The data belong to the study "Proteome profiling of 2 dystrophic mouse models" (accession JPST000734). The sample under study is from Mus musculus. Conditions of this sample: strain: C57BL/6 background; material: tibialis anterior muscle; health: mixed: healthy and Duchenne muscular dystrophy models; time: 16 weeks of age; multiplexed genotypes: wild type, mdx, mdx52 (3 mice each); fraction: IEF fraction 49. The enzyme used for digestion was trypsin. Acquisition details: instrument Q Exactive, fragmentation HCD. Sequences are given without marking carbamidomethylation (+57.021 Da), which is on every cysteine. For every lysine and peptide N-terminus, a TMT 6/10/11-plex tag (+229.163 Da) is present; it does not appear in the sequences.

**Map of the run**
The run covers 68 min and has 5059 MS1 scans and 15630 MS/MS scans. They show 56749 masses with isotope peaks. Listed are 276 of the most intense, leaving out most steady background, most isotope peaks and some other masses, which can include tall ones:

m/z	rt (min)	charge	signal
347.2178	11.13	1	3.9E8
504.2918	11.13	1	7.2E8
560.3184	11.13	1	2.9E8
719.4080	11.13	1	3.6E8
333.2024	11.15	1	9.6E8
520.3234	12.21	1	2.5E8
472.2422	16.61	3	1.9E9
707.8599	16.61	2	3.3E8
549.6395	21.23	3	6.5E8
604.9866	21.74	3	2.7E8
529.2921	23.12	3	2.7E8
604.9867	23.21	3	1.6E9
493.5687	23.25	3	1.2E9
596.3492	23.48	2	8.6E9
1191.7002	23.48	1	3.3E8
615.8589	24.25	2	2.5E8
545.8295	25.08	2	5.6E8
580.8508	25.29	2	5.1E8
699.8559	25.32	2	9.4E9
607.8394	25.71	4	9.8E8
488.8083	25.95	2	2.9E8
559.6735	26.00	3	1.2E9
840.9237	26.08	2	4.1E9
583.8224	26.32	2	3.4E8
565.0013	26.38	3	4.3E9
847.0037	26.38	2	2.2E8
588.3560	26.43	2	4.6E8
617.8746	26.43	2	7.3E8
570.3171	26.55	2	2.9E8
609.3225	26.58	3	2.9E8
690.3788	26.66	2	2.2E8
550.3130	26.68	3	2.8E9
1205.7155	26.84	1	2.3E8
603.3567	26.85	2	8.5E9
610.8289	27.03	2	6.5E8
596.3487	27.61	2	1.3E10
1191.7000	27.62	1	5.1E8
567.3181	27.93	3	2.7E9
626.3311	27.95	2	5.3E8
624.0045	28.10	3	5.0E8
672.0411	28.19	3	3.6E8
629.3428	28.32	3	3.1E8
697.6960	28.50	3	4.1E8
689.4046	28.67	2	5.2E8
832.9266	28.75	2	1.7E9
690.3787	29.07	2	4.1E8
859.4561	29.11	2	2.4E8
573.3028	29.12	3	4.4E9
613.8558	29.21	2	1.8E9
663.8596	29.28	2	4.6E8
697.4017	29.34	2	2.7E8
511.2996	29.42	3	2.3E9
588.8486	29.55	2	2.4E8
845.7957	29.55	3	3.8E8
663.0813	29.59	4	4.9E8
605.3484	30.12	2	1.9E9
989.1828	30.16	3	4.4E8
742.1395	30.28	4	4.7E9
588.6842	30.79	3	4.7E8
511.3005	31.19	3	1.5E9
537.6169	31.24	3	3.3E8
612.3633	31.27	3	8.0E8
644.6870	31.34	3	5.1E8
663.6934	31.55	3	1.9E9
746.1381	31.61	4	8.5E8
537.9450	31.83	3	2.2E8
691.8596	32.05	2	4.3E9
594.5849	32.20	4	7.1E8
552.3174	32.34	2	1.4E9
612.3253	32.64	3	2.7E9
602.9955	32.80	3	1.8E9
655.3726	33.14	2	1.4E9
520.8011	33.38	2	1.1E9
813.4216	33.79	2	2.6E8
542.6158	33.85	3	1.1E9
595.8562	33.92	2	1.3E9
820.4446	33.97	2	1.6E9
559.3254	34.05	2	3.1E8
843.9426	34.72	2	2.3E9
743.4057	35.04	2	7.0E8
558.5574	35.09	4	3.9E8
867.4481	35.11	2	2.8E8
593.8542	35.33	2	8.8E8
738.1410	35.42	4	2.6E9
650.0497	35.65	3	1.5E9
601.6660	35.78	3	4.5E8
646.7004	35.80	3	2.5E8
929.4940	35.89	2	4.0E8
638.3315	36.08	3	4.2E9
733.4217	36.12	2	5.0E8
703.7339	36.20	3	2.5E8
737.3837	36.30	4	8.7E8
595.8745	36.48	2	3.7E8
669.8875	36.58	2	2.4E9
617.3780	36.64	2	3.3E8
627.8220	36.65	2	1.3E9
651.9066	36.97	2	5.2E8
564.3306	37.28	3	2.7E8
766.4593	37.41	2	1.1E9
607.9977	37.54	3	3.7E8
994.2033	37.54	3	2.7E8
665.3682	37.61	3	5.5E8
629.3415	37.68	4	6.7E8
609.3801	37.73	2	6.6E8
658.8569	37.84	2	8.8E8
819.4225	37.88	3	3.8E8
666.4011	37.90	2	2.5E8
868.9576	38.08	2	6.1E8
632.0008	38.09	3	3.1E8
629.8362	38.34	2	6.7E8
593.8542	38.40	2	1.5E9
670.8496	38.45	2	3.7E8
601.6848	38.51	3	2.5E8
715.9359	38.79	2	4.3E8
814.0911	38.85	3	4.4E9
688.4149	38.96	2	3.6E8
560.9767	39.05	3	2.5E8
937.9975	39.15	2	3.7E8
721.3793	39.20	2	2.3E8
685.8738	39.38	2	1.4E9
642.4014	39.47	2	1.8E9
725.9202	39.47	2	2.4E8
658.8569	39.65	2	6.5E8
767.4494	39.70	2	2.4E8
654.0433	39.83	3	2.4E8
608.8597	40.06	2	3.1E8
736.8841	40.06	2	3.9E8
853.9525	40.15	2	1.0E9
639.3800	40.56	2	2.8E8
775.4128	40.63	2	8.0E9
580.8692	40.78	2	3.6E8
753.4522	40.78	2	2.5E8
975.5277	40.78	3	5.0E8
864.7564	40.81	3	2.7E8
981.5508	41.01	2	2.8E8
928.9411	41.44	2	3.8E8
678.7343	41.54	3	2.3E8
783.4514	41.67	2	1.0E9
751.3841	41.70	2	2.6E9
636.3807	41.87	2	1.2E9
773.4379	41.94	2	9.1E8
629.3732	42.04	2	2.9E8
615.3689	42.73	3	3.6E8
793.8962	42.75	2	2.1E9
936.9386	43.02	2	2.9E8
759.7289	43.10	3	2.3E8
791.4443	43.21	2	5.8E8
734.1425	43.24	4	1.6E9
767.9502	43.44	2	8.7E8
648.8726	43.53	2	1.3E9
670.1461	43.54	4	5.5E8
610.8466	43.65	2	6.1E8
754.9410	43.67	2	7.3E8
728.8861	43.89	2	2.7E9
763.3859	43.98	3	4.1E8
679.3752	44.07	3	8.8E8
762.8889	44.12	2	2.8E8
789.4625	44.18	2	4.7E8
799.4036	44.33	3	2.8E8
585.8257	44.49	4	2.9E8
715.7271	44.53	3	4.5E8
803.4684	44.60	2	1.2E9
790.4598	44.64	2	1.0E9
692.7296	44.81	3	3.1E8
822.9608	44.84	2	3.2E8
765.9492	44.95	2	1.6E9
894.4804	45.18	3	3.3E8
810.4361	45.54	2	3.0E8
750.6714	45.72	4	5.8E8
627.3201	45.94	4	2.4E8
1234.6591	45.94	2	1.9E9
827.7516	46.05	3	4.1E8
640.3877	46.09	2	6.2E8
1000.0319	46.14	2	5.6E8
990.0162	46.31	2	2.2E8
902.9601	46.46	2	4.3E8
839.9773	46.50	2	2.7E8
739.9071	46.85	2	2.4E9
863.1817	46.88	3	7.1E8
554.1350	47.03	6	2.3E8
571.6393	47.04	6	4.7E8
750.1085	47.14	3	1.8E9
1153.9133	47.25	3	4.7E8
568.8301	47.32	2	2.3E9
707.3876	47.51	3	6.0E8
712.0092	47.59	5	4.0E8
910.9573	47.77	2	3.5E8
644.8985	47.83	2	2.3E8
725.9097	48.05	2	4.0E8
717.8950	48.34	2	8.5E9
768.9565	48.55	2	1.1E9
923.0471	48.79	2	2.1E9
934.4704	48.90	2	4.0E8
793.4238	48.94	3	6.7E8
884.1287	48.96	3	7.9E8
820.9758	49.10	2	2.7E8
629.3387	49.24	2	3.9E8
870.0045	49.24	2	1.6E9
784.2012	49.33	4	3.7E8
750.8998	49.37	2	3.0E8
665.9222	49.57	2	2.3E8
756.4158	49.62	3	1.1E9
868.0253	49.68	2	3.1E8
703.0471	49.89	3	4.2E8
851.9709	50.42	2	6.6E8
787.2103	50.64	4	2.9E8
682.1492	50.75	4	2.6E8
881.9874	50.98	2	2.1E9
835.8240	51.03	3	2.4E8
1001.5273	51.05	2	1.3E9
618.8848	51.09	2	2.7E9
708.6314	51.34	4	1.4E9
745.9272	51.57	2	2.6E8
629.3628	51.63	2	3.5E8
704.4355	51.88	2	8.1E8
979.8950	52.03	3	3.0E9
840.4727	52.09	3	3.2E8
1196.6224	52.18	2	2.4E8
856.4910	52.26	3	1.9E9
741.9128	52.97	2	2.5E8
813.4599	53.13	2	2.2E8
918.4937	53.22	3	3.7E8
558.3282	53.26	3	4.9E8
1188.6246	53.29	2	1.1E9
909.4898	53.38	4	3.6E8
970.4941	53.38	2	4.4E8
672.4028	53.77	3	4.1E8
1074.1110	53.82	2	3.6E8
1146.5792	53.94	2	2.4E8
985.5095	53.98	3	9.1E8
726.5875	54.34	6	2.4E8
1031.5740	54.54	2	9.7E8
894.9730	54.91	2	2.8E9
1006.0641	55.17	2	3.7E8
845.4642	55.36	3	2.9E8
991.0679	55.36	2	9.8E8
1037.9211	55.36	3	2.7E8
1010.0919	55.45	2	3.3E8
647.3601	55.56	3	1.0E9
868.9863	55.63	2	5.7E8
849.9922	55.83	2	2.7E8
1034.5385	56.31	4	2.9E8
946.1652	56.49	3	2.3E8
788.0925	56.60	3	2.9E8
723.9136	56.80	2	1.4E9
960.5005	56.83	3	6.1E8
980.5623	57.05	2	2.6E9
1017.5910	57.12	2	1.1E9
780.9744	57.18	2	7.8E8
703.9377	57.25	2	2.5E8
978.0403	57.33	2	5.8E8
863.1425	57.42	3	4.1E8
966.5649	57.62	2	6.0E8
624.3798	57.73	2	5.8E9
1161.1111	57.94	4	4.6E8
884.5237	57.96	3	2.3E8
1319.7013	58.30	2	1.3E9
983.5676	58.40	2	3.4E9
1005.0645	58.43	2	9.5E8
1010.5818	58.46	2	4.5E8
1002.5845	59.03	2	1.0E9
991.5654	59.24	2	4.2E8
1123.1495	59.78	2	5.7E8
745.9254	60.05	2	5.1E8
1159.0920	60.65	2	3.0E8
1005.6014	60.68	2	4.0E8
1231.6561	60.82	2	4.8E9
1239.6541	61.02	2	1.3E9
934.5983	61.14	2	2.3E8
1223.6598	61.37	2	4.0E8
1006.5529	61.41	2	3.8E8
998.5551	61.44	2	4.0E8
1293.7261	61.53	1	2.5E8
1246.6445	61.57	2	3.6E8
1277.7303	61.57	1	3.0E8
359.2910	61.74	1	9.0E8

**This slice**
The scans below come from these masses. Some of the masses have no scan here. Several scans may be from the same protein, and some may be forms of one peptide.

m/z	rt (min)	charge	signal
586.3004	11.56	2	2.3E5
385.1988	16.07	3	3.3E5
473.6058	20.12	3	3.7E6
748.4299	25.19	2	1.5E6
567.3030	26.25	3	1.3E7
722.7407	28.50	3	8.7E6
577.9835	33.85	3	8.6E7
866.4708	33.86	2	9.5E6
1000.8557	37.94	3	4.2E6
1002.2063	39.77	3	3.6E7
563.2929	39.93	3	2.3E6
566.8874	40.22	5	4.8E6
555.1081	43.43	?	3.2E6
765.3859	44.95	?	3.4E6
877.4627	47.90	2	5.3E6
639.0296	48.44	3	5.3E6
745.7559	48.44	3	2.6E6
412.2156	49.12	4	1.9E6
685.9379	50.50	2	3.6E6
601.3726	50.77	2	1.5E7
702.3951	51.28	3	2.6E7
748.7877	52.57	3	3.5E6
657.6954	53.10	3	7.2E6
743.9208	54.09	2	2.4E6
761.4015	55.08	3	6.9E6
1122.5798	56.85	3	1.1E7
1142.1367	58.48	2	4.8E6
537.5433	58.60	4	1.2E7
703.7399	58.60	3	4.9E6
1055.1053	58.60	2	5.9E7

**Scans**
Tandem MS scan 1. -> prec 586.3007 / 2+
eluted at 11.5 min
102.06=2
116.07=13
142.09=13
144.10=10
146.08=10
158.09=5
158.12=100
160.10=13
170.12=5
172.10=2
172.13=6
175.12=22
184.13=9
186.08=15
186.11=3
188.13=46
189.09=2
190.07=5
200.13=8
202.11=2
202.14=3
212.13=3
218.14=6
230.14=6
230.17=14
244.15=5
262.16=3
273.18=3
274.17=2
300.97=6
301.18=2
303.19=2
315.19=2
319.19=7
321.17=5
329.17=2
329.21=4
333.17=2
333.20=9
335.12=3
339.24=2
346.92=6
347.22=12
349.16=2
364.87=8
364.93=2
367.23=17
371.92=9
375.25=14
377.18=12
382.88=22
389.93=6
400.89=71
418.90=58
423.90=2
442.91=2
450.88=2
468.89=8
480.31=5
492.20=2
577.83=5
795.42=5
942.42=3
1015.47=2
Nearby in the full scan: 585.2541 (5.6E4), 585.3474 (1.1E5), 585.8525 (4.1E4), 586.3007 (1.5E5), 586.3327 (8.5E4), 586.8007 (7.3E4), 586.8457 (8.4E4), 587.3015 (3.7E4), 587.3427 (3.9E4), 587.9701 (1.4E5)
Peak assignments: 175.12 = y1; 377.18 = y3; 492.20 = y4; 367.23 = b1; 480.31 = b2; 795.42 = b5; 158.09 = y1-17; 339.24 = a1; 102.06 = imm E; 230.17 = whole tag
Sequences that fit: {"HIAEDSDR": 0.90}
From: Tropomyosin beta chain (Tpm2, P58774)

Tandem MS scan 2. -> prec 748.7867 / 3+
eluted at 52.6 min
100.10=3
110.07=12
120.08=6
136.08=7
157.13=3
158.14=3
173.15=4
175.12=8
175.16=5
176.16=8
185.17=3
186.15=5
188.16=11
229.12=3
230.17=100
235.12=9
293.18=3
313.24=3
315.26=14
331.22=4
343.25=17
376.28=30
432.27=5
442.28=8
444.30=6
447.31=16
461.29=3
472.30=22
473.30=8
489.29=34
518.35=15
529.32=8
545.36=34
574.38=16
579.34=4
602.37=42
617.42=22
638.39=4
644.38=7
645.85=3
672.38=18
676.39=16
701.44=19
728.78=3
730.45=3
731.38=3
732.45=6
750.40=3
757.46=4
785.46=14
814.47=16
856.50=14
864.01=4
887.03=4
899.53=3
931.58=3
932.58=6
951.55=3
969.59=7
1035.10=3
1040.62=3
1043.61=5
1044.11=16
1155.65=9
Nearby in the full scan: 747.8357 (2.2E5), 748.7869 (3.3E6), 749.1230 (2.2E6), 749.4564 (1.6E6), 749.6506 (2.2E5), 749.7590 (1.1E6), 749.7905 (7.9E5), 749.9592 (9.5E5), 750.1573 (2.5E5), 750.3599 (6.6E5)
Peak assignments: 376.28 = y1; 447.31 = y2; 518.35 = y3; 617.42 = y4; 732.45 = y5; 545.36 = y6(2+); 638.39 = y8(2+); 730.45 = y10(2+); 887.03 = y13(2+); 951.55 = y14(2+); 343.25 = b1; 472.30 = b2; 529.32 = b3; 672.38 = b4; 785.46 = b5; 856.50 = b6; 969.59 = b7; 1040.62 = b8; 1155.65 = b9; 814.47 = b11(2+); 864.01 = b12(2+); 899.53 = b13(2+); 315.26 = a1; 444.30 = a2; 644.38 = a4; 757.46 = a5; 473.30 = internal-DK; 230.17 = whole tag
Sequences that fit: {"LEGE[+14.0157]LALADKDVAAK": 0.90}
From: AHNAK nucleoprotein 2 (Ahnak2, A0A7N9VR94)

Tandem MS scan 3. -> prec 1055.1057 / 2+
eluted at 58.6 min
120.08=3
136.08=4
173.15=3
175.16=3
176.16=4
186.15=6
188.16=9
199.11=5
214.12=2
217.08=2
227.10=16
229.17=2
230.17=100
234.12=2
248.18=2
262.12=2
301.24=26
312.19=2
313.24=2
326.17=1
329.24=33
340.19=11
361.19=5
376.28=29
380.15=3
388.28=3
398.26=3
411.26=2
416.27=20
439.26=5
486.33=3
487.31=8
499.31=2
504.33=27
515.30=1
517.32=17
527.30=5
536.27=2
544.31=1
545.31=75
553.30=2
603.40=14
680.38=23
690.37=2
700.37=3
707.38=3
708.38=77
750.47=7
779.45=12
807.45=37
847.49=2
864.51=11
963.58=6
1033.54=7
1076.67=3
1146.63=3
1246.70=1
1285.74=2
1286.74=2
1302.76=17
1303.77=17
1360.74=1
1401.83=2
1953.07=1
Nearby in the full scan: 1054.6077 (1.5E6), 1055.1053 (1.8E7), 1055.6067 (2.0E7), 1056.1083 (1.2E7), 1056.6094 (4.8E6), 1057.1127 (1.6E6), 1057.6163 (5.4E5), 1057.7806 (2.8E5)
Peak assignments: 376.28 = y1; 504.33 = y2; 603.40 = y3; 750.47 = y4; 864.51 = y5; 963.58 = y6; 1076.67 = y7; 1302.76 = y9; 1401.83 = y10; 329.24 = b1; 416.27 = b2; 545.31 = b3; 708.38 = b4; 807.45 = b5; 1033.54 = b7; 1146.63 = b8; 486.33 = y2-18; 487.31 = y2-17; 1285.74 = y9-17; 398.26 = b2-18; 527.30 = b3-18; 690.37 = b4-18; 301.24 = a1; 388.28 = a2; 517.32 = a3; 680.38 = a4; 779.45 = a5; 199.11 = internal-PE-28; 214.12 = internal-VN; 217.08 = internal-SE; 227.10 = internal-PE; 234.12 = internal-NF-28; 262.12 = internal-NF; 326.17 = internal-VPE; 340.19 = internal-PEI; 361.19 = internal-VNF; 380.15 = internal-SEY; 439.26 = internal-VPEI; 553.30 = internal-PEIVN; 700.37 = internal-PEIVNF; 120.08 = imm F; 136.08 = imm Y; 230.17 = whole tag; 1286.74 = y9-17+i; 1303.77 = y9+i
Sequences that fit: {"VSEYVPEIVNFVQK": 0.99}
From: Cysteine--tRNA ligase, cytoplasmic (Cars1, Q9ER72)

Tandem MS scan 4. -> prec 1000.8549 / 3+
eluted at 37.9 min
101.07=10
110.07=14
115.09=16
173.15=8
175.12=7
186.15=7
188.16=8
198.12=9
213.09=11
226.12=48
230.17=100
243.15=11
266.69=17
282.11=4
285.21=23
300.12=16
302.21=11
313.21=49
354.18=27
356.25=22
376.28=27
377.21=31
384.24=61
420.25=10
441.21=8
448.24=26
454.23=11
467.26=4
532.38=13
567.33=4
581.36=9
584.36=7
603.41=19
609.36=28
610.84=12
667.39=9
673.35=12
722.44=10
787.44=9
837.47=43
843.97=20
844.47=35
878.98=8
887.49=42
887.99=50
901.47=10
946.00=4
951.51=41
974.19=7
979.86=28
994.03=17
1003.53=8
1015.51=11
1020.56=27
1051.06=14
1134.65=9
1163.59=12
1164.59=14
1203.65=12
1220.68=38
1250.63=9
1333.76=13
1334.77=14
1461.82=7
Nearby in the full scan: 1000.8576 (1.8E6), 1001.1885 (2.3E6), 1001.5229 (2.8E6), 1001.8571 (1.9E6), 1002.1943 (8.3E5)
Peak assignments: 376.28 = y1; 532.38 = y2; 266.69 = y2(2+); 603.41 = y3; 302.21 = y3(2+); 1020.56 = y7; 567.33 = y8(2+); 1220.68 = y9; 610.84 = y9(2+); 1333.76 = y10; 667.39 = y10(2+); 1461.82 = y11; 843.97 = y13(2+); 887.49 = y14(2+); 377.21 = b1; 448.24 = b2; 673.35 = b4; 901.47 = b6; 1015.51 = b7; 1003.53 = y7-17; 1203.65 = y9-17; 878.98 = y14-17(2+); 384.24 = b2-64; 609.36 = b4-64; 722.44 = b5-64; 837.47 = b6-64; 951.51 = b7-64; 1163.59 = b9-64; 1250.63 = b10-64; 420.25 = a2; 282.11 = internal-PDS-18; 300.12 = internal-PDS; 354.18 = internal-PQQ; 441.21 = internal-SPQQ; 454.23 = internal-PQLD; 467.26 = internal-PQQI; 101.07 = imm Q; 230.17 = whole tag; 844.47 = y13(2+)+i; 887.99 = y14(2+)+i; 1164.59 = b9-64+i; 1334.77 = y10+i
Sequences that fit: {"M[+15.9949]APQLDNPDSPQQISISNSEARK": 0.99}
From: Laminin subunit alpha-2 (Lama2, Q60675)

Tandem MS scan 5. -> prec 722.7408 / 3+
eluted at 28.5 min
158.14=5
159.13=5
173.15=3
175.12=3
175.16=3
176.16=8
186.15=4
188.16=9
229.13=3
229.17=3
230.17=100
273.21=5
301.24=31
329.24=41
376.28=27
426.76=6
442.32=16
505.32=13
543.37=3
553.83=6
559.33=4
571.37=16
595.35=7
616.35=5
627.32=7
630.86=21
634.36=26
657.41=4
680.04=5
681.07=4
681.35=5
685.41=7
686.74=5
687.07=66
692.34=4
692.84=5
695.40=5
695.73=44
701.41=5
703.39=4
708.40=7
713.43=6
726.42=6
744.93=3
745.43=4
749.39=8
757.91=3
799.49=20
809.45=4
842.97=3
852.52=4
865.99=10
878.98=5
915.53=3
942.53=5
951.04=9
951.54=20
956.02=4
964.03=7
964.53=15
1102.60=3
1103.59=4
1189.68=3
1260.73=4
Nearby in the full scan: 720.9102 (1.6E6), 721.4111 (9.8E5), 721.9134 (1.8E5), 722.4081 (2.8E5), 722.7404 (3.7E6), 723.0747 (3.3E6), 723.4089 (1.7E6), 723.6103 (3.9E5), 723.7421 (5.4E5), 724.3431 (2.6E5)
Peak assignments: 376.28 = y1; 505.32 = y2; 634.36 = y3; 749.39 = y4; 553.83 = y5(2+); 329.24 = b1; 442.32 = b2; 571.37 = b3; 616.35 = y3-18; 1189.68 = y6-64; 1260.73 = y7-64; 301.24 = a1; 543.37 = a3; 701.41 = prec-64(3+); 230.17 = whole tag
Sequences that fit: {"VIEN[+0.9840]RAM[+15.9949]KDEEK": 0.60, "VIENRAM[+15.9949]KDEEK at M+1": 0.30}
The 1 Da shift has two readings: isotope or deamidation.
From: Tropomyosin beta chain (Tpm2, P58774) (or a close relative)

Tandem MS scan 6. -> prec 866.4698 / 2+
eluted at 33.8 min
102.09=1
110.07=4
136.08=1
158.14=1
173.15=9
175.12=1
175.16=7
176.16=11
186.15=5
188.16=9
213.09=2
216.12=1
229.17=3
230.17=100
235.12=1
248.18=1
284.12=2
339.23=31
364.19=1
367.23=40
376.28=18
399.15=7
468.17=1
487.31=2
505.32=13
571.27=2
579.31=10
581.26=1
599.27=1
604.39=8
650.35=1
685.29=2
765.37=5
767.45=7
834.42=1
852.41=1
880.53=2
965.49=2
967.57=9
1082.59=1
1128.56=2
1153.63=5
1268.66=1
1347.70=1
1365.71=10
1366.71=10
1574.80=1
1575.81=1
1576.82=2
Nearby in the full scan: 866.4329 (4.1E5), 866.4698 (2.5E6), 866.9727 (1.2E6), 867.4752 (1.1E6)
Peak assignments: 376.28 = y1; 505.32 = y2; 604.39 = y3; 767.45 = y4; 880.53 = y5; 967.57 = y6; 1082.59 = y7; 1153.63 = y8; 1268.66 = y9; 1365.71 = y10; 367.23 = b1; 579.31 = b3; 650.35 = b4; 765.37 = b5; 852.41 = b6; 965.49 = b7; 1128.56 = b8; 487.31 = y2-18; 1347.70 = y10-18; 339.23 = a1; 213.09 = internal-PD; 284.12 = internal-PDA; 364.19 = internal-SLY; 399.15 = internal-PDAD; 599.27 = internal-PDADSL; 110.07 = imm H; 136.08 = imm Y; 230.17 = whole tag; 1366.71 = y10+i
Sequences that fit: {"HPDADSLYVEK": 0.99}
From: Tyrosine--tRNA ligase, cytoplasmic (Yars1, Q91WQ3)

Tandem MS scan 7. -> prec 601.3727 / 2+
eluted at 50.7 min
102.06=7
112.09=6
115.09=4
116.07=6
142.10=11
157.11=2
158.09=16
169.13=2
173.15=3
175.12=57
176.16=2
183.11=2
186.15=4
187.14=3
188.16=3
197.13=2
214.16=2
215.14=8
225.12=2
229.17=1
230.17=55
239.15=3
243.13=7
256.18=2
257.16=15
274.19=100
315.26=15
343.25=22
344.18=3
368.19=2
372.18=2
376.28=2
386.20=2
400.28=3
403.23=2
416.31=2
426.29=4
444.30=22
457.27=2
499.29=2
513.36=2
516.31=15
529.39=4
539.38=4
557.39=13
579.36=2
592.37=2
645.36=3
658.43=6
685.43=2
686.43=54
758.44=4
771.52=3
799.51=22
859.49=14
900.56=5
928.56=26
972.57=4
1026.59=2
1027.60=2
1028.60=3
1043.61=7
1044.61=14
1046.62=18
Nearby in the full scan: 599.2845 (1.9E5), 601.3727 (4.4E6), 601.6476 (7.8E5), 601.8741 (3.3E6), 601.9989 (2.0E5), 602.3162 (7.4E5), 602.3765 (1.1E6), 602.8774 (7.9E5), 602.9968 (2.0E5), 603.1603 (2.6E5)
Peak assignments: 175.12 = y1; 274.19 = y2; 403.23 = y3; 516.31 = y4; 645.36 = y5; 758.44 = y6; 859.49 = y7; 343.25 = b1; 444.30 = b2; 557.39 = b3; 686.43 = b4; 799.51 = b5; 928.56 = b6; 157.11 = y1-18; 158.09 = y1-17; 256.18 = y2-18; 257.16 = y2-17; 386.20 = y3-17; 499.29 = y4-17; 426.29 = b2-18; 539.38 = b3-18; 315.26 = a1; 416.31 = a2; 529.39 = a3; 658.43 = a4; 771.52 = a5; 900.56 = a6; 592.37 = prec-18(2+); 187.14 = internal-TI-28; 197.13 = internal-TI-18; 215.14 = internal-TI; 225.12 = internal-IE-18; 243.13 = internal-IE; 344.18 = internal-TIE; 372.18 = internal-ELE; 457.27 = internal-TIEL; 102.06 = imm E; 112.09 = imm R-17; 230.17 = whole tag
Sequences that fit: {"LTIELEVR": 0.99}
From: Laminin subunit alpha-2 (Lama2, Q60675)

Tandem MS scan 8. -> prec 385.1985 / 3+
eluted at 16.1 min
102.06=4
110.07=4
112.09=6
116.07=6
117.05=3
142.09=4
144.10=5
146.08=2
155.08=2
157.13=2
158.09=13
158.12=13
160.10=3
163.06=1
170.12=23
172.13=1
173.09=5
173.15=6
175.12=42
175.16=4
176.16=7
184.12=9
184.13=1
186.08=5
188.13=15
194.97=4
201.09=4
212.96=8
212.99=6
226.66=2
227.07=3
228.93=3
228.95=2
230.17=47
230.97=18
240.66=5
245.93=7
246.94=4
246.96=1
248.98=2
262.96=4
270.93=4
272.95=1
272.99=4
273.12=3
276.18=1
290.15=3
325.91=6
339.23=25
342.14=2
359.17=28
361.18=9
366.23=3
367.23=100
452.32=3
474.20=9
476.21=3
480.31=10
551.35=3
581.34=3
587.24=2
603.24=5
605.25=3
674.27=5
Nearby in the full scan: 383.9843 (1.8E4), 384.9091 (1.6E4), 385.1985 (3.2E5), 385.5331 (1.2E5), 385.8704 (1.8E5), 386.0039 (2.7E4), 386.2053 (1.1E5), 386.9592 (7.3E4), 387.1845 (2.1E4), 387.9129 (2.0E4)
Against scan 1, the neutral mass is about 18.01 Da lighter. The peaks in common include scan 1's b1, b2 and y1. Moved by the same mass: scan 1's y3 to 359.17, y4 to 474.20.
Peak assignments: 175.12 = y1; 290.15 = y2; 359.17 = y3; 474.20 = y4; 603.24 = y5; 674.27 = y6; 367.23 = b1; 184.12 = b1(2+); 480.31 = b2; 240.66 = b2(2+); 551.35 = b3; 276.18 = b3(2+); 158.09 = y1-17; 273.12 = y2-17; 342.14 = y3-17; 339.23 = a1; 452.32 = a2; 173.09 = internal-AE-28; 201.09 = internal-AE; 102.06 = imm E; 110.07 = imm H; 112.09 = imm R-17; 230.17 = whole tag
Sequences that fit: {"HIAEDS[-18.0106]DR": 0.85}
From: Tropomyosin beta chain (Tpm2, P58774)

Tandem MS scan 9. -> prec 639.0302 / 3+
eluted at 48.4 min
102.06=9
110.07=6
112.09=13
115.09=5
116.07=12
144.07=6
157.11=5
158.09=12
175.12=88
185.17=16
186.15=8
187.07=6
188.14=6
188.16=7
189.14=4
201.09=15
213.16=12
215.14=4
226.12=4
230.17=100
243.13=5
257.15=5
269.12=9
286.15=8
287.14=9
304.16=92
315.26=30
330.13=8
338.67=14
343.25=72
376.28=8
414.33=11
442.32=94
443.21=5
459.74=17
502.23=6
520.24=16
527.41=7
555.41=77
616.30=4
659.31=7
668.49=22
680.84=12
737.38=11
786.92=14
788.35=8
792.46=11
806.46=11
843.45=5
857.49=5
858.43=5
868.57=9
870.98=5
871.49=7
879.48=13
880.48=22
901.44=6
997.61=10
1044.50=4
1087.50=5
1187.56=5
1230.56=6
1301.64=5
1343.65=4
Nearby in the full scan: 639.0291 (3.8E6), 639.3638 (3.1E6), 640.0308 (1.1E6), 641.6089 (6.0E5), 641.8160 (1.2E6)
Peak assignments: 175.12 = y1; 304.16 = y2; 520.24 = y4; 338.67 = y5(2+); 459.74 = y7(2+); 680.84 = y11(2+); 737.38 = y12(2+); 786.92 = y13(2+); 343.25 = b1; 442.32 = b2; 555.41 = b3; 668.49 = b4; 868.57 = b6; 997.61 = b7; 806.46 = b12(2+); 870.98 = b13(2+); 157.11 = y1-18; 158.09 = y1-17; 286.15 = y2-18; 287.14 = y2-17; 502.23 = y4-18; 659.31 = y5-17; 788.35 = y6-17; 901.44 = y7-17; 1087.50 = y9-17; 1230.56 = y10-17; 1343.65 = y11-17; 315.26 = a1; 414.33 = a2; 527.41 = a3; 185.17 = internal-VI-28; 187.07 = internal-GE; 201.09 = internal-E[+14.0157]G; 213.16 = internal-VI; 215.14 = internal-EL-28; 243.13 = internal-EL; 257.15 = internal-LE[+14.0157]; 330.13 = internal-E[+14.0157]GE; 443.21 = internal-LE[+14.0157]GE; 102.06 = imm E; 112.09 = imm R-17; 230.17 = whole tag; 871.49 = b13(2+)+i
Sequences that fit: {"LVILE[+14.0157]GELERSEER": 0.90}
From: Tropomyosin beta chain (Tpm2, P58774)

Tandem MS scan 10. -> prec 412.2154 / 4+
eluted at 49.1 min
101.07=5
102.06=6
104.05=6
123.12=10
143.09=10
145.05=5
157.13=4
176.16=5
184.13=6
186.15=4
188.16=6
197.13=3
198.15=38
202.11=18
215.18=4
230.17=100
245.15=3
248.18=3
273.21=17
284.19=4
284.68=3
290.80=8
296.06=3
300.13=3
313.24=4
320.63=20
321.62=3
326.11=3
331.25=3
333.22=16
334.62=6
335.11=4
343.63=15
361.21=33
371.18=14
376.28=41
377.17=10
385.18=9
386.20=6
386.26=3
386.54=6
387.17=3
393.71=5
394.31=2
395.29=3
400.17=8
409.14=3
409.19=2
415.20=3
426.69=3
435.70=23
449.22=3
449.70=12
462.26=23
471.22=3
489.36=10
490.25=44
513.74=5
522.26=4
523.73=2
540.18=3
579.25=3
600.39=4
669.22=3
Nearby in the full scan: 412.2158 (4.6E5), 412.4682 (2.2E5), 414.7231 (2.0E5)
Peak assignments: 376.28 = y1; 489.36 = y2; 522.26 = y6(2+); 361.21 = b1; 490.25 = b2; 600.39 = y3-17; 449.22 = y5-18(2+); 513.74 = y6-17(2+); 333.22 = a1; 462.26 = a2; 409.14 = internal-LQE[+37.9469]; 540.18 = internal-LQE[+37.9469]M; 101.07 = imm Q; 102.06 = imm E; 104.05 = imm M; 230.17 = whole tag
Sequences that fit: {"MELQEMQLK plus a calcium ion in place of two protons (+37.947 Da), site not determined": 0.90}
From: Tropomyosin beta chain (Tpm2, P58774)

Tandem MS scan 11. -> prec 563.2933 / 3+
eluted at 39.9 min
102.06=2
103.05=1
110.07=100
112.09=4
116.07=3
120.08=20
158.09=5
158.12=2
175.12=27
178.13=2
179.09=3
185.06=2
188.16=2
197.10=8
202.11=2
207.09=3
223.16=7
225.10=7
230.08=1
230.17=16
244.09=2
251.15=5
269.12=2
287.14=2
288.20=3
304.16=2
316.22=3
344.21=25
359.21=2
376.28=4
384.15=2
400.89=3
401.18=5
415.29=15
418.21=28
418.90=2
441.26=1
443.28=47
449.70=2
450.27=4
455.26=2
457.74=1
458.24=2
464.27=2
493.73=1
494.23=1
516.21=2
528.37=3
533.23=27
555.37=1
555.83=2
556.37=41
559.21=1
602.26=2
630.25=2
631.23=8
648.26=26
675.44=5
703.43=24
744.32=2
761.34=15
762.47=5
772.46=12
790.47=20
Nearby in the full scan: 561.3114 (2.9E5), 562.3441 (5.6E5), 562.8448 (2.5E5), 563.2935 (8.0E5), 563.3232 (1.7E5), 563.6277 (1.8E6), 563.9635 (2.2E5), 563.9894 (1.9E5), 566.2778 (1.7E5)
Peak assignments: 175.12 = y1; 304.16 = y2; 418.21 = y3; 533.23 = y4; 648.26 = y5; 761.34 = y6; 449.70 = y7(2+); 344.21 = b1; 443.28 = b2; 556.37 = b3; 703.43 = b4; 790.47 = b5; 464.27 = b6(2+); 158.09 = y1-17; 287.14 = y2-17; 401.18 = y3-17; 516.21 = y4-17; 630.25 = y5-18; 631.23 = y5-17; 744.32 = y6-17; 772.46 = b5-18; 455.26 = b6-18(2+); 316.22 = a1; 415.29 = a2; 528.37 = a3; 675.44 = a4; 762.47 = a5; 197.10 = internal-SH-28; 207.09 = internal-SH-18; 223.16 = internal-HL-28; 225.10 = internal-SH; 230.08 = internal-DN; 244.09 = internal-NE; 251.15 = internal-HL; 102.06 = imm E; 110.07 = imm H; 112.09 = imm R-17; 120.08 = imm F; 230.17 = whole tag
Sequences that fit: {"NVLFSHLDDNER": 0.99}
From: cAMP-dependent protein kinase type I-beta regulatory subunit (Prkar1b, P12849) (or a close relative)

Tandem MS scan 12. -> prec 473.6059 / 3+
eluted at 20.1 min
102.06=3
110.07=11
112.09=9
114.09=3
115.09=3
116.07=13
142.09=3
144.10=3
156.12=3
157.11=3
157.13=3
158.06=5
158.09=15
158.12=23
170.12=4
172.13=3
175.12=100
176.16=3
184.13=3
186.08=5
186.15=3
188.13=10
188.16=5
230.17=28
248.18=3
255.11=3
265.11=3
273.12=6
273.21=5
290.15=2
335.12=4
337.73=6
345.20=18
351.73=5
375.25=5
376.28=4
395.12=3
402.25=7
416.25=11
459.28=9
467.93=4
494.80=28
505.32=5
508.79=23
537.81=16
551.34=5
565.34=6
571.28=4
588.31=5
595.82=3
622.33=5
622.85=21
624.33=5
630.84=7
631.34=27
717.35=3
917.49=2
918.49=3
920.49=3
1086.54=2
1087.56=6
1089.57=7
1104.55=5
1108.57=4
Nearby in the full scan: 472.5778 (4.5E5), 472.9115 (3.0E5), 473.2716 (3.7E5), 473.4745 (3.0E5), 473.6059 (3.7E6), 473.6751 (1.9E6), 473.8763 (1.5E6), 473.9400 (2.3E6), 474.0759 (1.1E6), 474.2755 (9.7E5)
Peak assignments: 175.12 = y1; 290.15 = y2; 588.31 = y5; 717.35 = y6; 537.81 = y7(2+); 345.20 = b1; 351.73 = b2(2+); 416.25 = b3(2+); 508.79 = b5(2+); 565.34 = b6(2+); 622.85 = b7(2+); 157.11 = y1-18; 158.09 = y1-17; 273.12 = y2-17; 571.28 = y5-17; 467.93 = prec-17(3+); 102.06 = imm E; 112.09 = imm R-17; 230.17 = whole tag
Sequences that fit: {"DKENAIDR": 0.50, "DKENALDR": 0.50}
The I/L forms fit the peaks equally well.
From: Tropomyosin beta chain (Tpm2, P58774) (or a close relative)

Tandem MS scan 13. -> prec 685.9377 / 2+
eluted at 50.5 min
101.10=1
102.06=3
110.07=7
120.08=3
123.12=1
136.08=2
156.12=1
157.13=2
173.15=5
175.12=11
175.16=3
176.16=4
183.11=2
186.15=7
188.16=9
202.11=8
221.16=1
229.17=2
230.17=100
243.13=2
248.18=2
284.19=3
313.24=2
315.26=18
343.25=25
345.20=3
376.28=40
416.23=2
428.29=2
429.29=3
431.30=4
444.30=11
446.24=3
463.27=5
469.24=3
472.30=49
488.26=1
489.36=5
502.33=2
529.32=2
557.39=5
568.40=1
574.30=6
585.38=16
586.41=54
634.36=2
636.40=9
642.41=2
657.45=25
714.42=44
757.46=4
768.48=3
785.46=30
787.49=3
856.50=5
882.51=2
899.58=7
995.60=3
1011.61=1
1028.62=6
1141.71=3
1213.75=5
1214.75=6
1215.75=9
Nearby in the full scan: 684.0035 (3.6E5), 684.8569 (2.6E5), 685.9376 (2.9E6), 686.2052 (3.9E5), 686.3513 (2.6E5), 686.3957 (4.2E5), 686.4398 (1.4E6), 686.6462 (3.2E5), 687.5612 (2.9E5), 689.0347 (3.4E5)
Peak assignments: 376.28 = y1; 489.36 = y2; 586.41 = y3; 657.45 = y4; 899.58 = y6; 1028.62 = y7; 343.25 = b1; 472.30 = b2; 585.38 = b3; 714.42 = b4; 785.46 = b5; 882.51 = b6; 995.60 = b7; 568.40 = y3-18; 768.48 = y5-18; 315.26 = a1; 444.30 = a2; 557.39 = a3; 757.46 = a5; 243.13 = internal-EL; 102.06 = imm E; 230.17 = whole tag
Sequences that fit: {"LELEAPLK": 0.99}
From: Serine/threonine-protein phosphatase PP1-alpha catalytic subunit (Ppp1ca, P62137) (or a close relative)

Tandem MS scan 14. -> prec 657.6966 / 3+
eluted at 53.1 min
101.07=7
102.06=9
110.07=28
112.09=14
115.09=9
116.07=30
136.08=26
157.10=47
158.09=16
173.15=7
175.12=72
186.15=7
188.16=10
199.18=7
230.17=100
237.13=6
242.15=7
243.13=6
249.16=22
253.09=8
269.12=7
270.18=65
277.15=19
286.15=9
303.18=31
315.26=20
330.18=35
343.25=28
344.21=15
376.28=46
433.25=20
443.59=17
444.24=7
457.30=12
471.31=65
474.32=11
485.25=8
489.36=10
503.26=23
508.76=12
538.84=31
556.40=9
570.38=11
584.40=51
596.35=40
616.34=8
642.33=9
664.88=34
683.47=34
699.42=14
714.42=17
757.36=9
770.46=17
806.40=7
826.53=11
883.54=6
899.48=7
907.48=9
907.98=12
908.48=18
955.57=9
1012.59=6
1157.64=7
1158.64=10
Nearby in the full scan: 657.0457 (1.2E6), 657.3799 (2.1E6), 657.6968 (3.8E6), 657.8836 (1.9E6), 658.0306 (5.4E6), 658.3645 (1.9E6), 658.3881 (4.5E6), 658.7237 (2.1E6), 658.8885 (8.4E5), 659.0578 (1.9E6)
Peak assignments: 175.12 = y1; 503.26 = y4; 330.18 = y5(2+); 444.24 = y7(2+); 508.76 = y8(2+); 343.25 = b1; 471.31 = b2; 584.40 = b3; 683.47 = b4; 826.53 = b5; 955.57 = b6; 158.09 = y1-17; 286.15 = y2-18; 485.25 = y4-18; 642.33 = y5-17; 757.36 = y6-17; 806.40 = y13-17(2+); 315.26 = a1; 556.40 = a3; 101.07 = imm Q; 102.06 = imm E; 112.09 = imm R-17; 230.17 = whole tag
Sequences that fit: {"IQLVE[+14.0157]EELDRAQER": 0.85}
From: Tropomyosin beta chain (Tpm2, P58774) (or a close relative)

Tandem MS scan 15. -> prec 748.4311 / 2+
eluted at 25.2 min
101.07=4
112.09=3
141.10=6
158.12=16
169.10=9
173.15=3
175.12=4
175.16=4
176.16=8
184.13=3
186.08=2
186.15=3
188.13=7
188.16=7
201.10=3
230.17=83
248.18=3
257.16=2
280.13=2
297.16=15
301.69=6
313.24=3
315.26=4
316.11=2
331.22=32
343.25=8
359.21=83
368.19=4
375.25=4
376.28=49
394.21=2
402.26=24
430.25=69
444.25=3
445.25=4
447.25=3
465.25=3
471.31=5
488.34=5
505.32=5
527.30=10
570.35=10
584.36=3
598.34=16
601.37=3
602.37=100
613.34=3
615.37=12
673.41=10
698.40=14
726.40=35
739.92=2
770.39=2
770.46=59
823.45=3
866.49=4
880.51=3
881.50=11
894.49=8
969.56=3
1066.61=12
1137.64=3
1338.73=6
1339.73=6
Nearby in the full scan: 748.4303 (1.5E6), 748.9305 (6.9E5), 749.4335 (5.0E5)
Peak assignments: 376.28 = y1; 505.32 = y2; 602.37 = y3; 673.41 = y4; 770.46 = y5; 969.56 = y7; 1066.61 = y8; 1137.64 = y9; 359.21 = b1; 430.25 = b2; 527.30 = b3; 598.34 = b4; 726.40 = b5; 823.45 = b6; 894.49 = b7; 584.36 = y3-18; 880.51 = y6-18; 881.50 = y6-17; 331.22 = a1; 402.26 = a2; 570.35 = a4; 698.40 = a5; 866.49 = a7; 739.92 = prec-17(2+); 141.10 = internal-AP-28; 169.10 = internal-AP; 297.16 = internal-PAQ; 368.19 = internal-APAQ; 394.21 = internal-PAQP; 465.25 = internal-PAQPA; 101.07 = imm Q; 230.17 = whole tag
Sequences that fit: {"EAPAQPAPEK": 0.99}
From: Splicing factor 3A subunit 2 (Sf3a2, G3UVU2)

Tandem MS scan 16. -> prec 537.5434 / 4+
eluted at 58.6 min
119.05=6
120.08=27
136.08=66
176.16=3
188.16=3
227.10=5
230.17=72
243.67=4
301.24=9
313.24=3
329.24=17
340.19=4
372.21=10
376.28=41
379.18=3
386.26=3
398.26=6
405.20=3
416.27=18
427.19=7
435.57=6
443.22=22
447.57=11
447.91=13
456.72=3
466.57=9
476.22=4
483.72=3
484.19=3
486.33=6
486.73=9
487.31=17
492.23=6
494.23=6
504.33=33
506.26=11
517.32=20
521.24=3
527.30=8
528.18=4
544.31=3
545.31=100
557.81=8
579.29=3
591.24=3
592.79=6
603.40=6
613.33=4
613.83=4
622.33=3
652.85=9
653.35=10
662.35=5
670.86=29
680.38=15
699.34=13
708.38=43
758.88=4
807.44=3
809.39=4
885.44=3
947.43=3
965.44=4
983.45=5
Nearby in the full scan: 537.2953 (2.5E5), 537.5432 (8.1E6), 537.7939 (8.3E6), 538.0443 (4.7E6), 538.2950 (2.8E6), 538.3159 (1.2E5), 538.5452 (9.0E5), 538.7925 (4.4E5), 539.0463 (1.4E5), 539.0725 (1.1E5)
Compared with scan 3, the neutral mass is about 37.95 Da heavier. Recurring here: that scan's b1, b2, b3, b4, b5, y1, y2 and y3.
Peak assignments: 376.28 = y1; 504.33 = y2; 603.40 = y3; 622.33 = y8(2+); 670.86 = y9(2+); 329.24 = b1; 416.27 = b2; 545.31 = b3; 708.38 = b4; 807.44 = b5; 486.33 = y2-18; 487.31 = y2-17; 613.33 = y8-18(2+); 662.35 = y9-17(2+); 398.26 = b2-18; 527.30 = b3-18; 301.24 = a1; 517.32 = a3; 680.38 = a4; 591.24 = internal-PE[+37.9469]IVN; 120.08 = imm F; 136.08 = imm Y; 230.17 = whole tag; 613.83 = y8-18(2+)+i
Sequences that fit: {"VSEYVPEIVNFVQK and a calcium ion in place of two protons (+37.947 Da), position not fixed by the fragments": 0.90}
From: Cysteine--tRNA ligase, cytoplasmic (Cars1, Q9ER72)

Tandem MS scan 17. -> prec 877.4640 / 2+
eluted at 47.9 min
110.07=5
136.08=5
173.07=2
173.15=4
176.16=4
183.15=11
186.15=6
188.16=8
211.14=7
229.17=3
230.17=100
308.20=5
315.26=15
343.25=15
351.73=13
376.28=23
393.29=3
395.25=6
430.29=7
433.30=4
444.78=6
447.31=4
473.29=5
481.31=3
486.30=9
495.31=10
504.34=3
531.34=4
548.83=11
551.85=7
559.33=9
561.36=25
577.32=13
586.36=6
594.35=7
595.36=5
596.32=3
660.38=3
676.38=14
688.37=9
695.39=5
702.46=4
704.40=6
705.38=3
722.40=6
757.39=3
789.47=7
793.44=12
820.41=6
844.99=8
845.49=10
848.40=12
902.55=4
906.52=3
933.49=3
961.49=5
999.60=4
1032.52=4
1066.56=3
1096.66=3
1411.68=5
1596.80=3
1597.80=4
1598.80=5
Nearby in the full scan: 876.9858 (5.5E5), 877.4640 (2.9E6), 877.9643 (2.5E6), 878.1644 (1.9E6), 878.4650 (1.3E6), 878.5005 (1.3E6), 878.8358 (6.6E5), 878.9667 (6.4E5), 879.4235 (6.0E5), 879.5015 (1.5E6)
Peak assignments: 376.28 = y1; 594.35 = y2; 722.40 = y3; 793.44 = y4; 906.52 = y5; 1066.56 = y6; 1411.68 = y9; 343.25 = b1; 430.29 = b2; 559.33 = b3; 688.37 = b4; 848.40 = b5; 961.49 = b6; 1032.52 = b7; 577.32 = y2-17; 704.40 = y3-18; 705.38 = y3-17; 315.26 = a1; 531.34 = a3; 660.38 = a4; 820.41 = a5; 933.49 = a6; 230.17 = whole tag
Sequences that fit: {"ISEECIAQW[+31.9898]K": 0.90}
From: Tyrosine--tRNA ligase, cytoplasmic (Yars1, Q91WQ3)

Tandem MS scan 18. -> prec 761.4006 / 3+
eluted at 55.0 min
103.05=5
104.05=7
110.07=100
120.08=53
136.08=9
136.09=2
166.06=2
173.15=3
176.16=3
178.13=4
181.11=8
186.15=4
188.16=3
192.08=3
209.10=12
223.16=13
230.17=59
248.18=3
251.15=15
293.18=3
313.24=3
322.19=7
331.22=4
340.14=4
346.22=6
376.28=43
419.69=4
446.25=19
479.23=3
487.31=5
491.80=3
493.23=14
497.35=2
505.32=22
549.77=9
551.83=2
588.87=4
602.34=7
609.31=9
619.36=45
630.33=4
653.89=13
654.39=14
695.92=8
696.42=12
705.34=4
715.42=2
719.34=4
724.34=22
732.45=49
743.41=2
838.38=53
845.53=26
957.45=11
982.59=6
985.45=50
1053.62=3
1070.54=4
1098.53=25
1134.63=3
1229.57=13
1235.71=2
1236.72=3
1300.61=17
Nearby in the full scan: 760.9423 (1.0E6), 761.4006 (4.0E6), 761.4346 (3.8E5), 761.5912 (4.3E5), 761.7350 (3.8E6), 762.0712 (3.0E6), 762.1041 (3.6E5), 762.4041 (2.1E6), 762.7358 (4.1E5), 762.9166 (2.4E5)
Peak assignments: 376.28 = y1; 505.32 = y2; 619.36 = y3; 732.45 = y4; 845.53 = y5; 982.59 = y6; 491.80 = y6(2+); 1053.62 = y7; 331.22 = b1; 446.25 = b2; 609.31 = b3; 724.34 = b4; 838.38 = b5; 985.45 = b6; 1098.53 = b7; 1229.57 = b8; 1300.61 = b9; 719.34 = b10(2+); 487.31 = y2-18; 602.34 = y3-17; 715.42 = y4-17; 957.45 = a6; 1070.54 = a7; 181.11 = internal-AH-28; 209.10 = internal-AH; 223.16 = internal-HL-28; 251.15 = internal-HL; 322.19 = internal-AHL; 340.14 = internal-MAH; 104.05 = imm M; 110.07 = imm H; 120.08 = imm F; 136.08 = imm Y; 230.17 = whole tag
Sequences that fit: {"TDYDNFLMAHLINEK": 0.99}
From: Major urinary protein 11 (Mup11, P04938) (or a close relative)

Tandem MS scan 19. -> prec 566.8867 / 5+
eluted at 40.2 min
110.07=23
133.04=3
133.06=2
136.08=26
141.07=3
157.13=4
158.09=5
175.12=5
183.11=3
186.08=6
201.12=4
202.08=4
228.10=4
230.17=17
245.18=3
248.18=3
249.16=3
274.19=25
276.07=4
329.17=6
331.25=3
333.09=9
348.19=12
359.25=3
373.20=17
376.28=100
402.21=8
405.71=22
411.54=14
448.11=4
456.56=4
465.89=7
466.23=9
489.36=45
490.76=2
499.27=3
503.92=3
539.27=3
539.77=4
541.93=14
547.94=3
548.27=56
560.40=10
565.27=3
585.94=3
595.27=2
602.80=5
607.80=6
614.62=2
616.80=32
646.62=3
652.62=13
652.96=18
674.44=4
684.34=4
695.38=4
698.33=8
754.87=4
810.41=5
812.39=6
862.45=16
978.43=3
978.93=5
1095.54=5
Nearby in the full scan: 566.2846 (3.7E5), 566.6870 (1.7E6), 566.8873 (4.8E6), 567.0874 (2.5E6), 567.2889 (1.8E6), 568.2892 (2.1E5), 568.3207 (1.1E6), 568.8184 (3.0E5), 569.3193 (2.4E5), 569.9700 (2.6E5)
Peak assignments: 376.28 = y1; 489.36 = y2; 245.18 = y2(2+); 560.40 = y3; 674.44 = y4; 695.38 = b4; 348.19 = b4(2+); 810.41 = b5; 405.71 = b5(2+); 490.76 = b7(2+); 1095.54 = b8; 548.27 = b8(2+); 616.80 = b9(2+); 411.54 = b9(3+); 698.33 = b10(2+); 465.89 = b10(3+); 754.87 = b11(2+); 812.39 = b12(2+); 541.93 = b12(3+); 595.27 = b13(3+); 978.43 = b15(2+); 652.62 = b15(3+); 359.25 = y1-17; 539.27 = b8-18(2+); 607.80 = b9-18(2+); 183.11 = internal-LS-18; 201.12 = internal-LS; 202.08 = internal-SN; 276.07 = internal-DC; 333.09 = internal-DCG; 448.11 = internal-DCGD; 110.07 = imm H; 133.04 = imm C(cam); 136.08 = imm Y; 230.17 = whole tag; 466.23 = b10(3+)+i; 539.77 = b8-18(2+)+i; 652.96 = b15(3+)+i; 978.93 = b15(2+)+i
Sequences that fit: {"RGHDDLGDHYLDCGDLSNALK at M+1": 0.99}
From: COP9 signalosome complex subunit 1 (Gps1, Q99LD4)

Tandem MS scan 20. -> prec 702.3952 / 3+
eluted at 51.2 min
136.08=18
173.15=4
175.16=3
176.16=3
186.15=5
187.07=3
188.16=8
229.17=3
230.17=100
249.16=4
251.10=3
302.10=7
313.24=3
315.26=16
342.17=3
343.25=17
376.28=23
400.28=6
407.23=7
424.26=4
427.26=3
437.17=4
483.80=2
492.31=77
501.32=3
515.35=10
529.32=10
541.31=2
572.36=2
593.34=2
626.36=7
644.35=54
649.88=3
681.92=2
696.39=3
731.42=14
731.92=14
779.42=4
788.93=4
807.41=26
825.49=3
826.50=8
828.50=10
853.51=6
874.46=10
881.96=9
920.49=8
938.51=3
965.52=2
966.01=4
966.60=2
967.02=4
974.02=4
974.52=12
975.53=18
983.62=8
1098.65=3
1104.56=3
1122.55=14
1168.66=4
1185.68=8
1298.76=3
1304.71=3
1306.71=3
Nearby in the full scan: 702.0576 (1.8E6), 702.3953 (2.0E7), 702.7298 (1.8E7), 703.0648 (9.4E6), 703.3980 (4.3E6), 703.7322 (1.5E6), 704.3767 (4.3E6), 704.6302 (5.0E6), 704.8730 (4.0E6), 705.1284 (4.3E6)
Peak assignments: 376.28 = y1; 983.62 = y6; 492.31 = y6(2+); 1098.65 = y7; 1185.68 = y8; 593.34 = y8(2+); 1298.76 = y9; 649.88 = y9(2+); 731.42 = y10(2+); 788.93 = y11(2+); 881.96 = y13(2+); 343.25 = b1; 400.28 = b2; 529.32 = b3; 644.35 = b4; 807.41 = b5; 920.49 = b6; 1122.55 = b8; 515.35 = y2-17; 853.51 = y5-17; 427.26 = y5-17(2+); 966.60 = y6-17; 483.80 = y6-17(2+); 541.31 = y7-17(2+); 1168.66 = y8-17; 315.26 = a1; 501.32 = a3; 779.42 = a5; 696.39 = prec-18(3+); 187.07 = internal-GE; 302.10 = internal-GED; 136.08 = imm Y; 230.17 = whole tag; 731.92 = y10(2+)+i
Sequences that fit: {"IGEDYISDLD[-18.0106]QLRK": 0.85}
From: Glycogen phosphorylase, muscle form (Pygm, Q9WUB3)

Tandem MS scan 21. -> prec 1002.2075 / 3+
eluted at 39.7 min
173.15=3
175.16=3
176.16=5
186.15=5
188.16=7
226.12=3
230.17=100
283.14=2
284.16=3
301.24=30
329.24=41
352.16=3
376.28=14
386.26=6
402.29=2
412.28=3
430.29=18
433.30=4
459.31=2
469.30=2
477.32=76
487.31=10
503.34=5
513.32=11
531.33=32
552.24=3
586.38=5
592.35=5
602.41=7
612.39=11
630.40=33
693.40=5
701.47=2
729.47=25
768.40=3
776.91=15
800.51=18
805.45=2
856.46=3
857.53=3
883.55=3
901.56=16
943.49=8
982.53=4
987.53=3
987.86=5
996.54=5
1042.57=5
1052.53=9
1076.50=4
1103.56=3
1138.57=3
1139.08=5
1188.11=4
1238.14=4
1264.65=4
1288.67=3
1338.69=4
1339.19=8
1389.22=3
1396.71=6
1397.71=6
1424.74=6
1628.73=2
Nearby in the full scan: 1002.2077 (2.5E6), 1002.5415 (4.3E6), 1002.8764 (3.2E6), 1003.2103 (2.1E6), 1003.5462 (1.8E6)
Peak assignments: 376.28 = y1; 477.32 = y2; 592.35 = y3; 693.40 = y4; 856.46 = y5; 943.49 = y6; 1042.57 = y7; 1396.71 = y10; 776.91 = y11(2+); 1052.53 = y17(2+); 1138.57 = y19(2+); 1188.11 = y20(2+); 1338.69 = y23(2+); 329.24 = b1; 430.29 = b2; 531.33 = b3; 630.40 = b4; 729.47 = b5; 800.51 = b6; 901.56 = b7; 1264.65 = b22(2+); 459.31 = y2-18; 768.40 = y11-17(2+); 412.28 = b2-18; 513.32 = b3-18; 612.39 = b4-18; 883.55 = b7-18; 301.24 = a1; 402.29 = a2; 503.34 = a3; 602.41 = a4; 701.47 = a5; 996.54 = prec-17(3+); 226.12 = internal-PQ; 283.14 = internal-PGQ; 552.24 = internal-PGQGPD; 230.17 = whole tag; 1139.08 = y19(2+)+i; 1339.19 = y23(2+)+i; 1397.71 = y10+i
Sequences that fit: {"VTTVVATPGQGPDRPQEVSYTDTK": 0.99}
From: Glycogen synthase kinase-3 beta (Gsk3b, Q9WV60)

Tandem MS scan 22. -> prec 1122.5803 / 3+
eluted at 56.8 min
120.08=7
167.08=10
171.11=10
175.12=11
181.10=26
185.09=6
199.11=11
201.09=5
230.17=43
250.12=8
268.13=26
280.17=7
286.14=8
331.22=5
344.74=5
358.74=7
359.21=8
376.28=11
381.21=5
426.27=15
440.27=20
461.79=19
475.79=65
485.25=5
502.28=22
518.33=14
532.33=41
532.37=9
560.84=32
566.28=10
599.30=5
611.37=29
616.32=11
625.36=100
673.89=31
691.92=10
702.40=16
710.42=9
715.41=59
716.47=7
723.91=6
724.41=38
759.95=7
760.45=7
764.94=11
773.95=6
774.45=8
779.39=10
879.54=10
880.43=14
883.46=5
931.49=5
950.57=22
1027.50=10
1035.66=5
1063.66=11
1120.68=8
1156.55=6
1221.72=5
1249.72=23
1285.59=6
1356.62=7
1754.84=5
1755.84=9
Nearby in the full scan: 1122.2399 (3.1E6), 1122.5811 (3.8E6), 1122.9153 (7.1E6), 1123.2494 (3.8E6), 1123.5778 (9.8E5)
Peak assignments: 175.12 = y1; 566.28 = y4; 359.21 = b1; 716.47 = b2; 358.74 = b2(2+); 879.54 = b3; 440.27 = b3(2+); 950.57 = b4; 475.79 = b4(2+); 1063.66 = b5; 532.33 = b5(2+); 1120.68 = b6; 560.84 = b6(2+); 1249.72 = b7; 625.36 = b7(2+); 673.89 = b8(2+); 724.41 = b9(2+); 773.95 = b10(2+); 502.28 = y4-64; 616.32 = y5-64; 779.39 = y6-64; 880.43 = y7-64; 1027.50 = y8-64; 1156.55 = y9-64; 1285.59 = y10-64; 1356.62 = y11-64; 1754.84 = y15-64; 715.41 = b9-18(2+); 764.94 = b10-18(2+); 331.22 = a1; 1035.66 = a5; 1221.72 = a7; 167.08 = internal-PS-18; 171.11 = internal-IG; 181.10 = internal-PT-18; 185.09 = internal-PS; 199.11 = internal-PT; 201.09 = internal-AE; 268.13 = internal-PST-18; 286.14 = internal-PST; 120.08 = imm F; 230.17 = whole tag; 774.45 = b10(2+)+i; 1755.84 = y15-64+i
Sequences that fit: {"EKYAIGEPTVPSTLAEEFTYNPFM[+15.9949]R at M+1": 0.90, "EKYAIGEPTVPSTLAEEFTYNP[+15.9949]FMR at M+1": 0.05}
The peaks do not settle the modification site.
From: Hydroxyacylglutathione hydrolase, mitochondrial (Hagh, Q99KB8)

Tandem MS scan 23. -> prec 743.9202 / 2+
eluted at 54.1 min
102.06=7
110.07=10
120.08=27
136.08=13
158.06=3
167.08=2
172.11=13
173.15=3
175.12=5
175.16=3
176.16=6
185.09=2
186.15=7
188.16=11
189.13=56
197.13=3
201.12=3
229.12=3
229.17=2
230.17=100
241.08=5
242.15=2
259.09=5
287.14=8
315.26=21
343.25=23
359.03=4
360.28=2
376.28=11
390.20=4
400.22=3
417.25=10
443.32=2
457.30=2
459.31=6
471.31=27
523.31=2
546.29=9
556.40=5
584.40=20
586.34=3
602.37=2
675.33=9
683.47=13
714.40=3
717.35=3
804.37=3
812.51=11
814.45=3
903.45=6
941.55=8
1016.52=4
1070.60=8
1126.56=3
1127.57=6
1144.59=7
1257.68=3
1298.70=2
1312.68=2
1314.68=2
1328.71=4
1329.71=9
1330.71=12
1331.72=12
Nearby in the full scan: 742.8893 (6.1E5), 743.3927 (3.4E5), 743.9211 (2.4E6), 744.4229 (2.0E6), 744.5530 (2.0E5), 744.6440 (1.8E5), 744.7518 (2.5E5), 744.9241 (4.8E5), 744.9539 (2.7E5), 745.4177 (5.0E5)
Against scan 14, this peptide measures about 484.24 Da lighter. Recurring here: scan 14's b1, b2, b3 and b4.
Peak assignments: 189.13 = y1; 417.25 = y3; 546.29 = y4; 675.33 = y5; 804.37 = y6; 903.45 = y7; 1016.52 = y8; 1144.59 = y9; 343.25 = b1; 471.31 = b2; 584.40 = b3; 683.47 = b4; 812.51 = b5; 941.55 = b6; 1070.60 = b7; 1298.70 = b9; 172.11 = y1-17; 287.14 = y2-17; 400.22 = y3-17; 1127.57 = y9-17; 315.26 = a1; 443.32 = a2; 556.40 = a3; 201.12 = internal-VE-28; 229.12 = internal-VE; 241.08 = internal-EE-18; 242.15 = internal-QL; 259.09 = internal-EE; 102.06 = imm E; 230.17 = whole tag
Sequences that fit: {"IQLVEEELDR[+14.0157]": 0.90}
From: Tropomyosin beta chain (Tpm2, P58774) (or a close relative)

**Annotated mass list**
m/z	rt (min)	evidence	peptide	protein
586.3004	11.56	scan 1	HIAEDSDR	Tpm2
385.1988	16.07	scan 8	HIAEDS[-18.0106]DR	Tpm2
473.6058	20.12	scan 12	DKENAIDR (I or L uncertain)	Tpm2 (or a close relative)
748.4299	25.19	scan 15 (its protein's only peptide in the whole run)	EAPAQPAPEK	Sf3a2 (rests on one peptide)
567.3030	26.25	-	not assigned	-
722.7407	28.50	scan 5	VIEN[+0.9840]RAM[+15.9949]KDEEK (uncertain)	Tpm2 (or a close relative)
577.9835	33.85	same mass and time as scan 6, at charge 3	HPDADSLYVEK	Yars1
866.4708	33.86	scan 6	HPDADSLYVEK	Yars1
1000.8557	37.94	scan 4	M[+15.9949]APQLDNPDSPQQISISNSEARK	Lama2
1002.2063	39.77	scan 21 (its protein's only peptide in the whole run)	VTTVVATPGQGPDRPQEVSYTDTK	Gsk3b (rests on one peptide)
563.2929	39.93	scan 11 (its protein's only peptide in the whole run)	NVLFSHLDDNER	Prkar1b (or a close relative) (rests on one peptide)
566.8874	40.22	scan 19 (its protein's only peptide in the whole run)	RGHDDLGDHYLDCGDLSNALK at M+1	Gps1 (rests on one peptide)
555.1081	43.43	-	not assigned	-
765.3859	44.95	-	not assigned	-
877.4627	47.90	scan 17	ISEECIAQW[+31.9898]K	Yars1
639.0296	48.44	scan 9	LVILE[+14.0157]GELERSEER	Tpm2
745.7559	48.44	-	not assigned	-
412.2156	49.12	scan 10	MELQEMQLK, carrying a calcium ion in place of two protons (+37.947 Da) at an undetermined site	Tpm2
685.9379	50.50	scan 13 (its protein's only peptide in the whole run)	LELEAPLK	Ppp1ca (or a close relative) (rests on one peptide)
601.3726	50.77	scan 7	LTIELEVR	Lama2
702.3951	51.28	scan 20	IGEDYISDLD[-18.0106]QLRK	Pygm
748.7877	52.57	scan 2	LEGE[+14.0157]LALADKDVAAK	Ahnak2
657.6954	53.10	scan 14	IQLVE[+14.0157]EELDRAQER	Tpm2 (or a close relative)
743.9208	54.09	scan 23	IQLVEEELDR[+14.0157]	Tpm2 (or a close relative)
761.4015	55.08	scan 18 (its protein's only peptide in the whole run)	TDYDNFLMAHLINEK	Mup11 (or a close relative) (rests on one peptide)
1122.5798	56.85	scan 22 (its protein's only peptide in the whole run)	EKYAIGEPTVPSTLAEEFTYNPFM[+15.9949]R at M+1 (site uncertain)	Hagh (rests on one peptide)
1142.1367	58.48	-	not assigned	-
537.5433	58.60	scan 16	VSEYVPEIVNFVQK with a calcium ion in place of two protons (+37.947 Da); the site is not settled	Cars1
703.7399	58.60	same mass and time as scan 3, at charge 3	VSEYVPEIVNFVQK	Cars1
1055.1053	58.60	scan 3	VSEYVPEIVNFVQK	Cars1

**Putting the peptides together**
- Scans 1, 5, 8, 9, 10, 12, 14 and 23: 7 peptides of Tropomyosin beta chain (Tpm2, P58774). These scans cover residues 14-21, 92-105, 129-149, 153-160 and 169-182 of its 284 residues. 4 of the peptides could also come from a close relative.
- Scans 4 and 7: 2 peptides of Laminin subunit alpha-2 (Lama2, Q60675). These scans cover residues 550-572 and 2783-2790 of its 3118 residues.
- Scans 6 and 17: 2 peptides of Tyrosine--tRNA ligase, cytoplasmic (Yars1, Q91WQ3). These scans cover residues 381-391 and 497-506 of its 528 residues.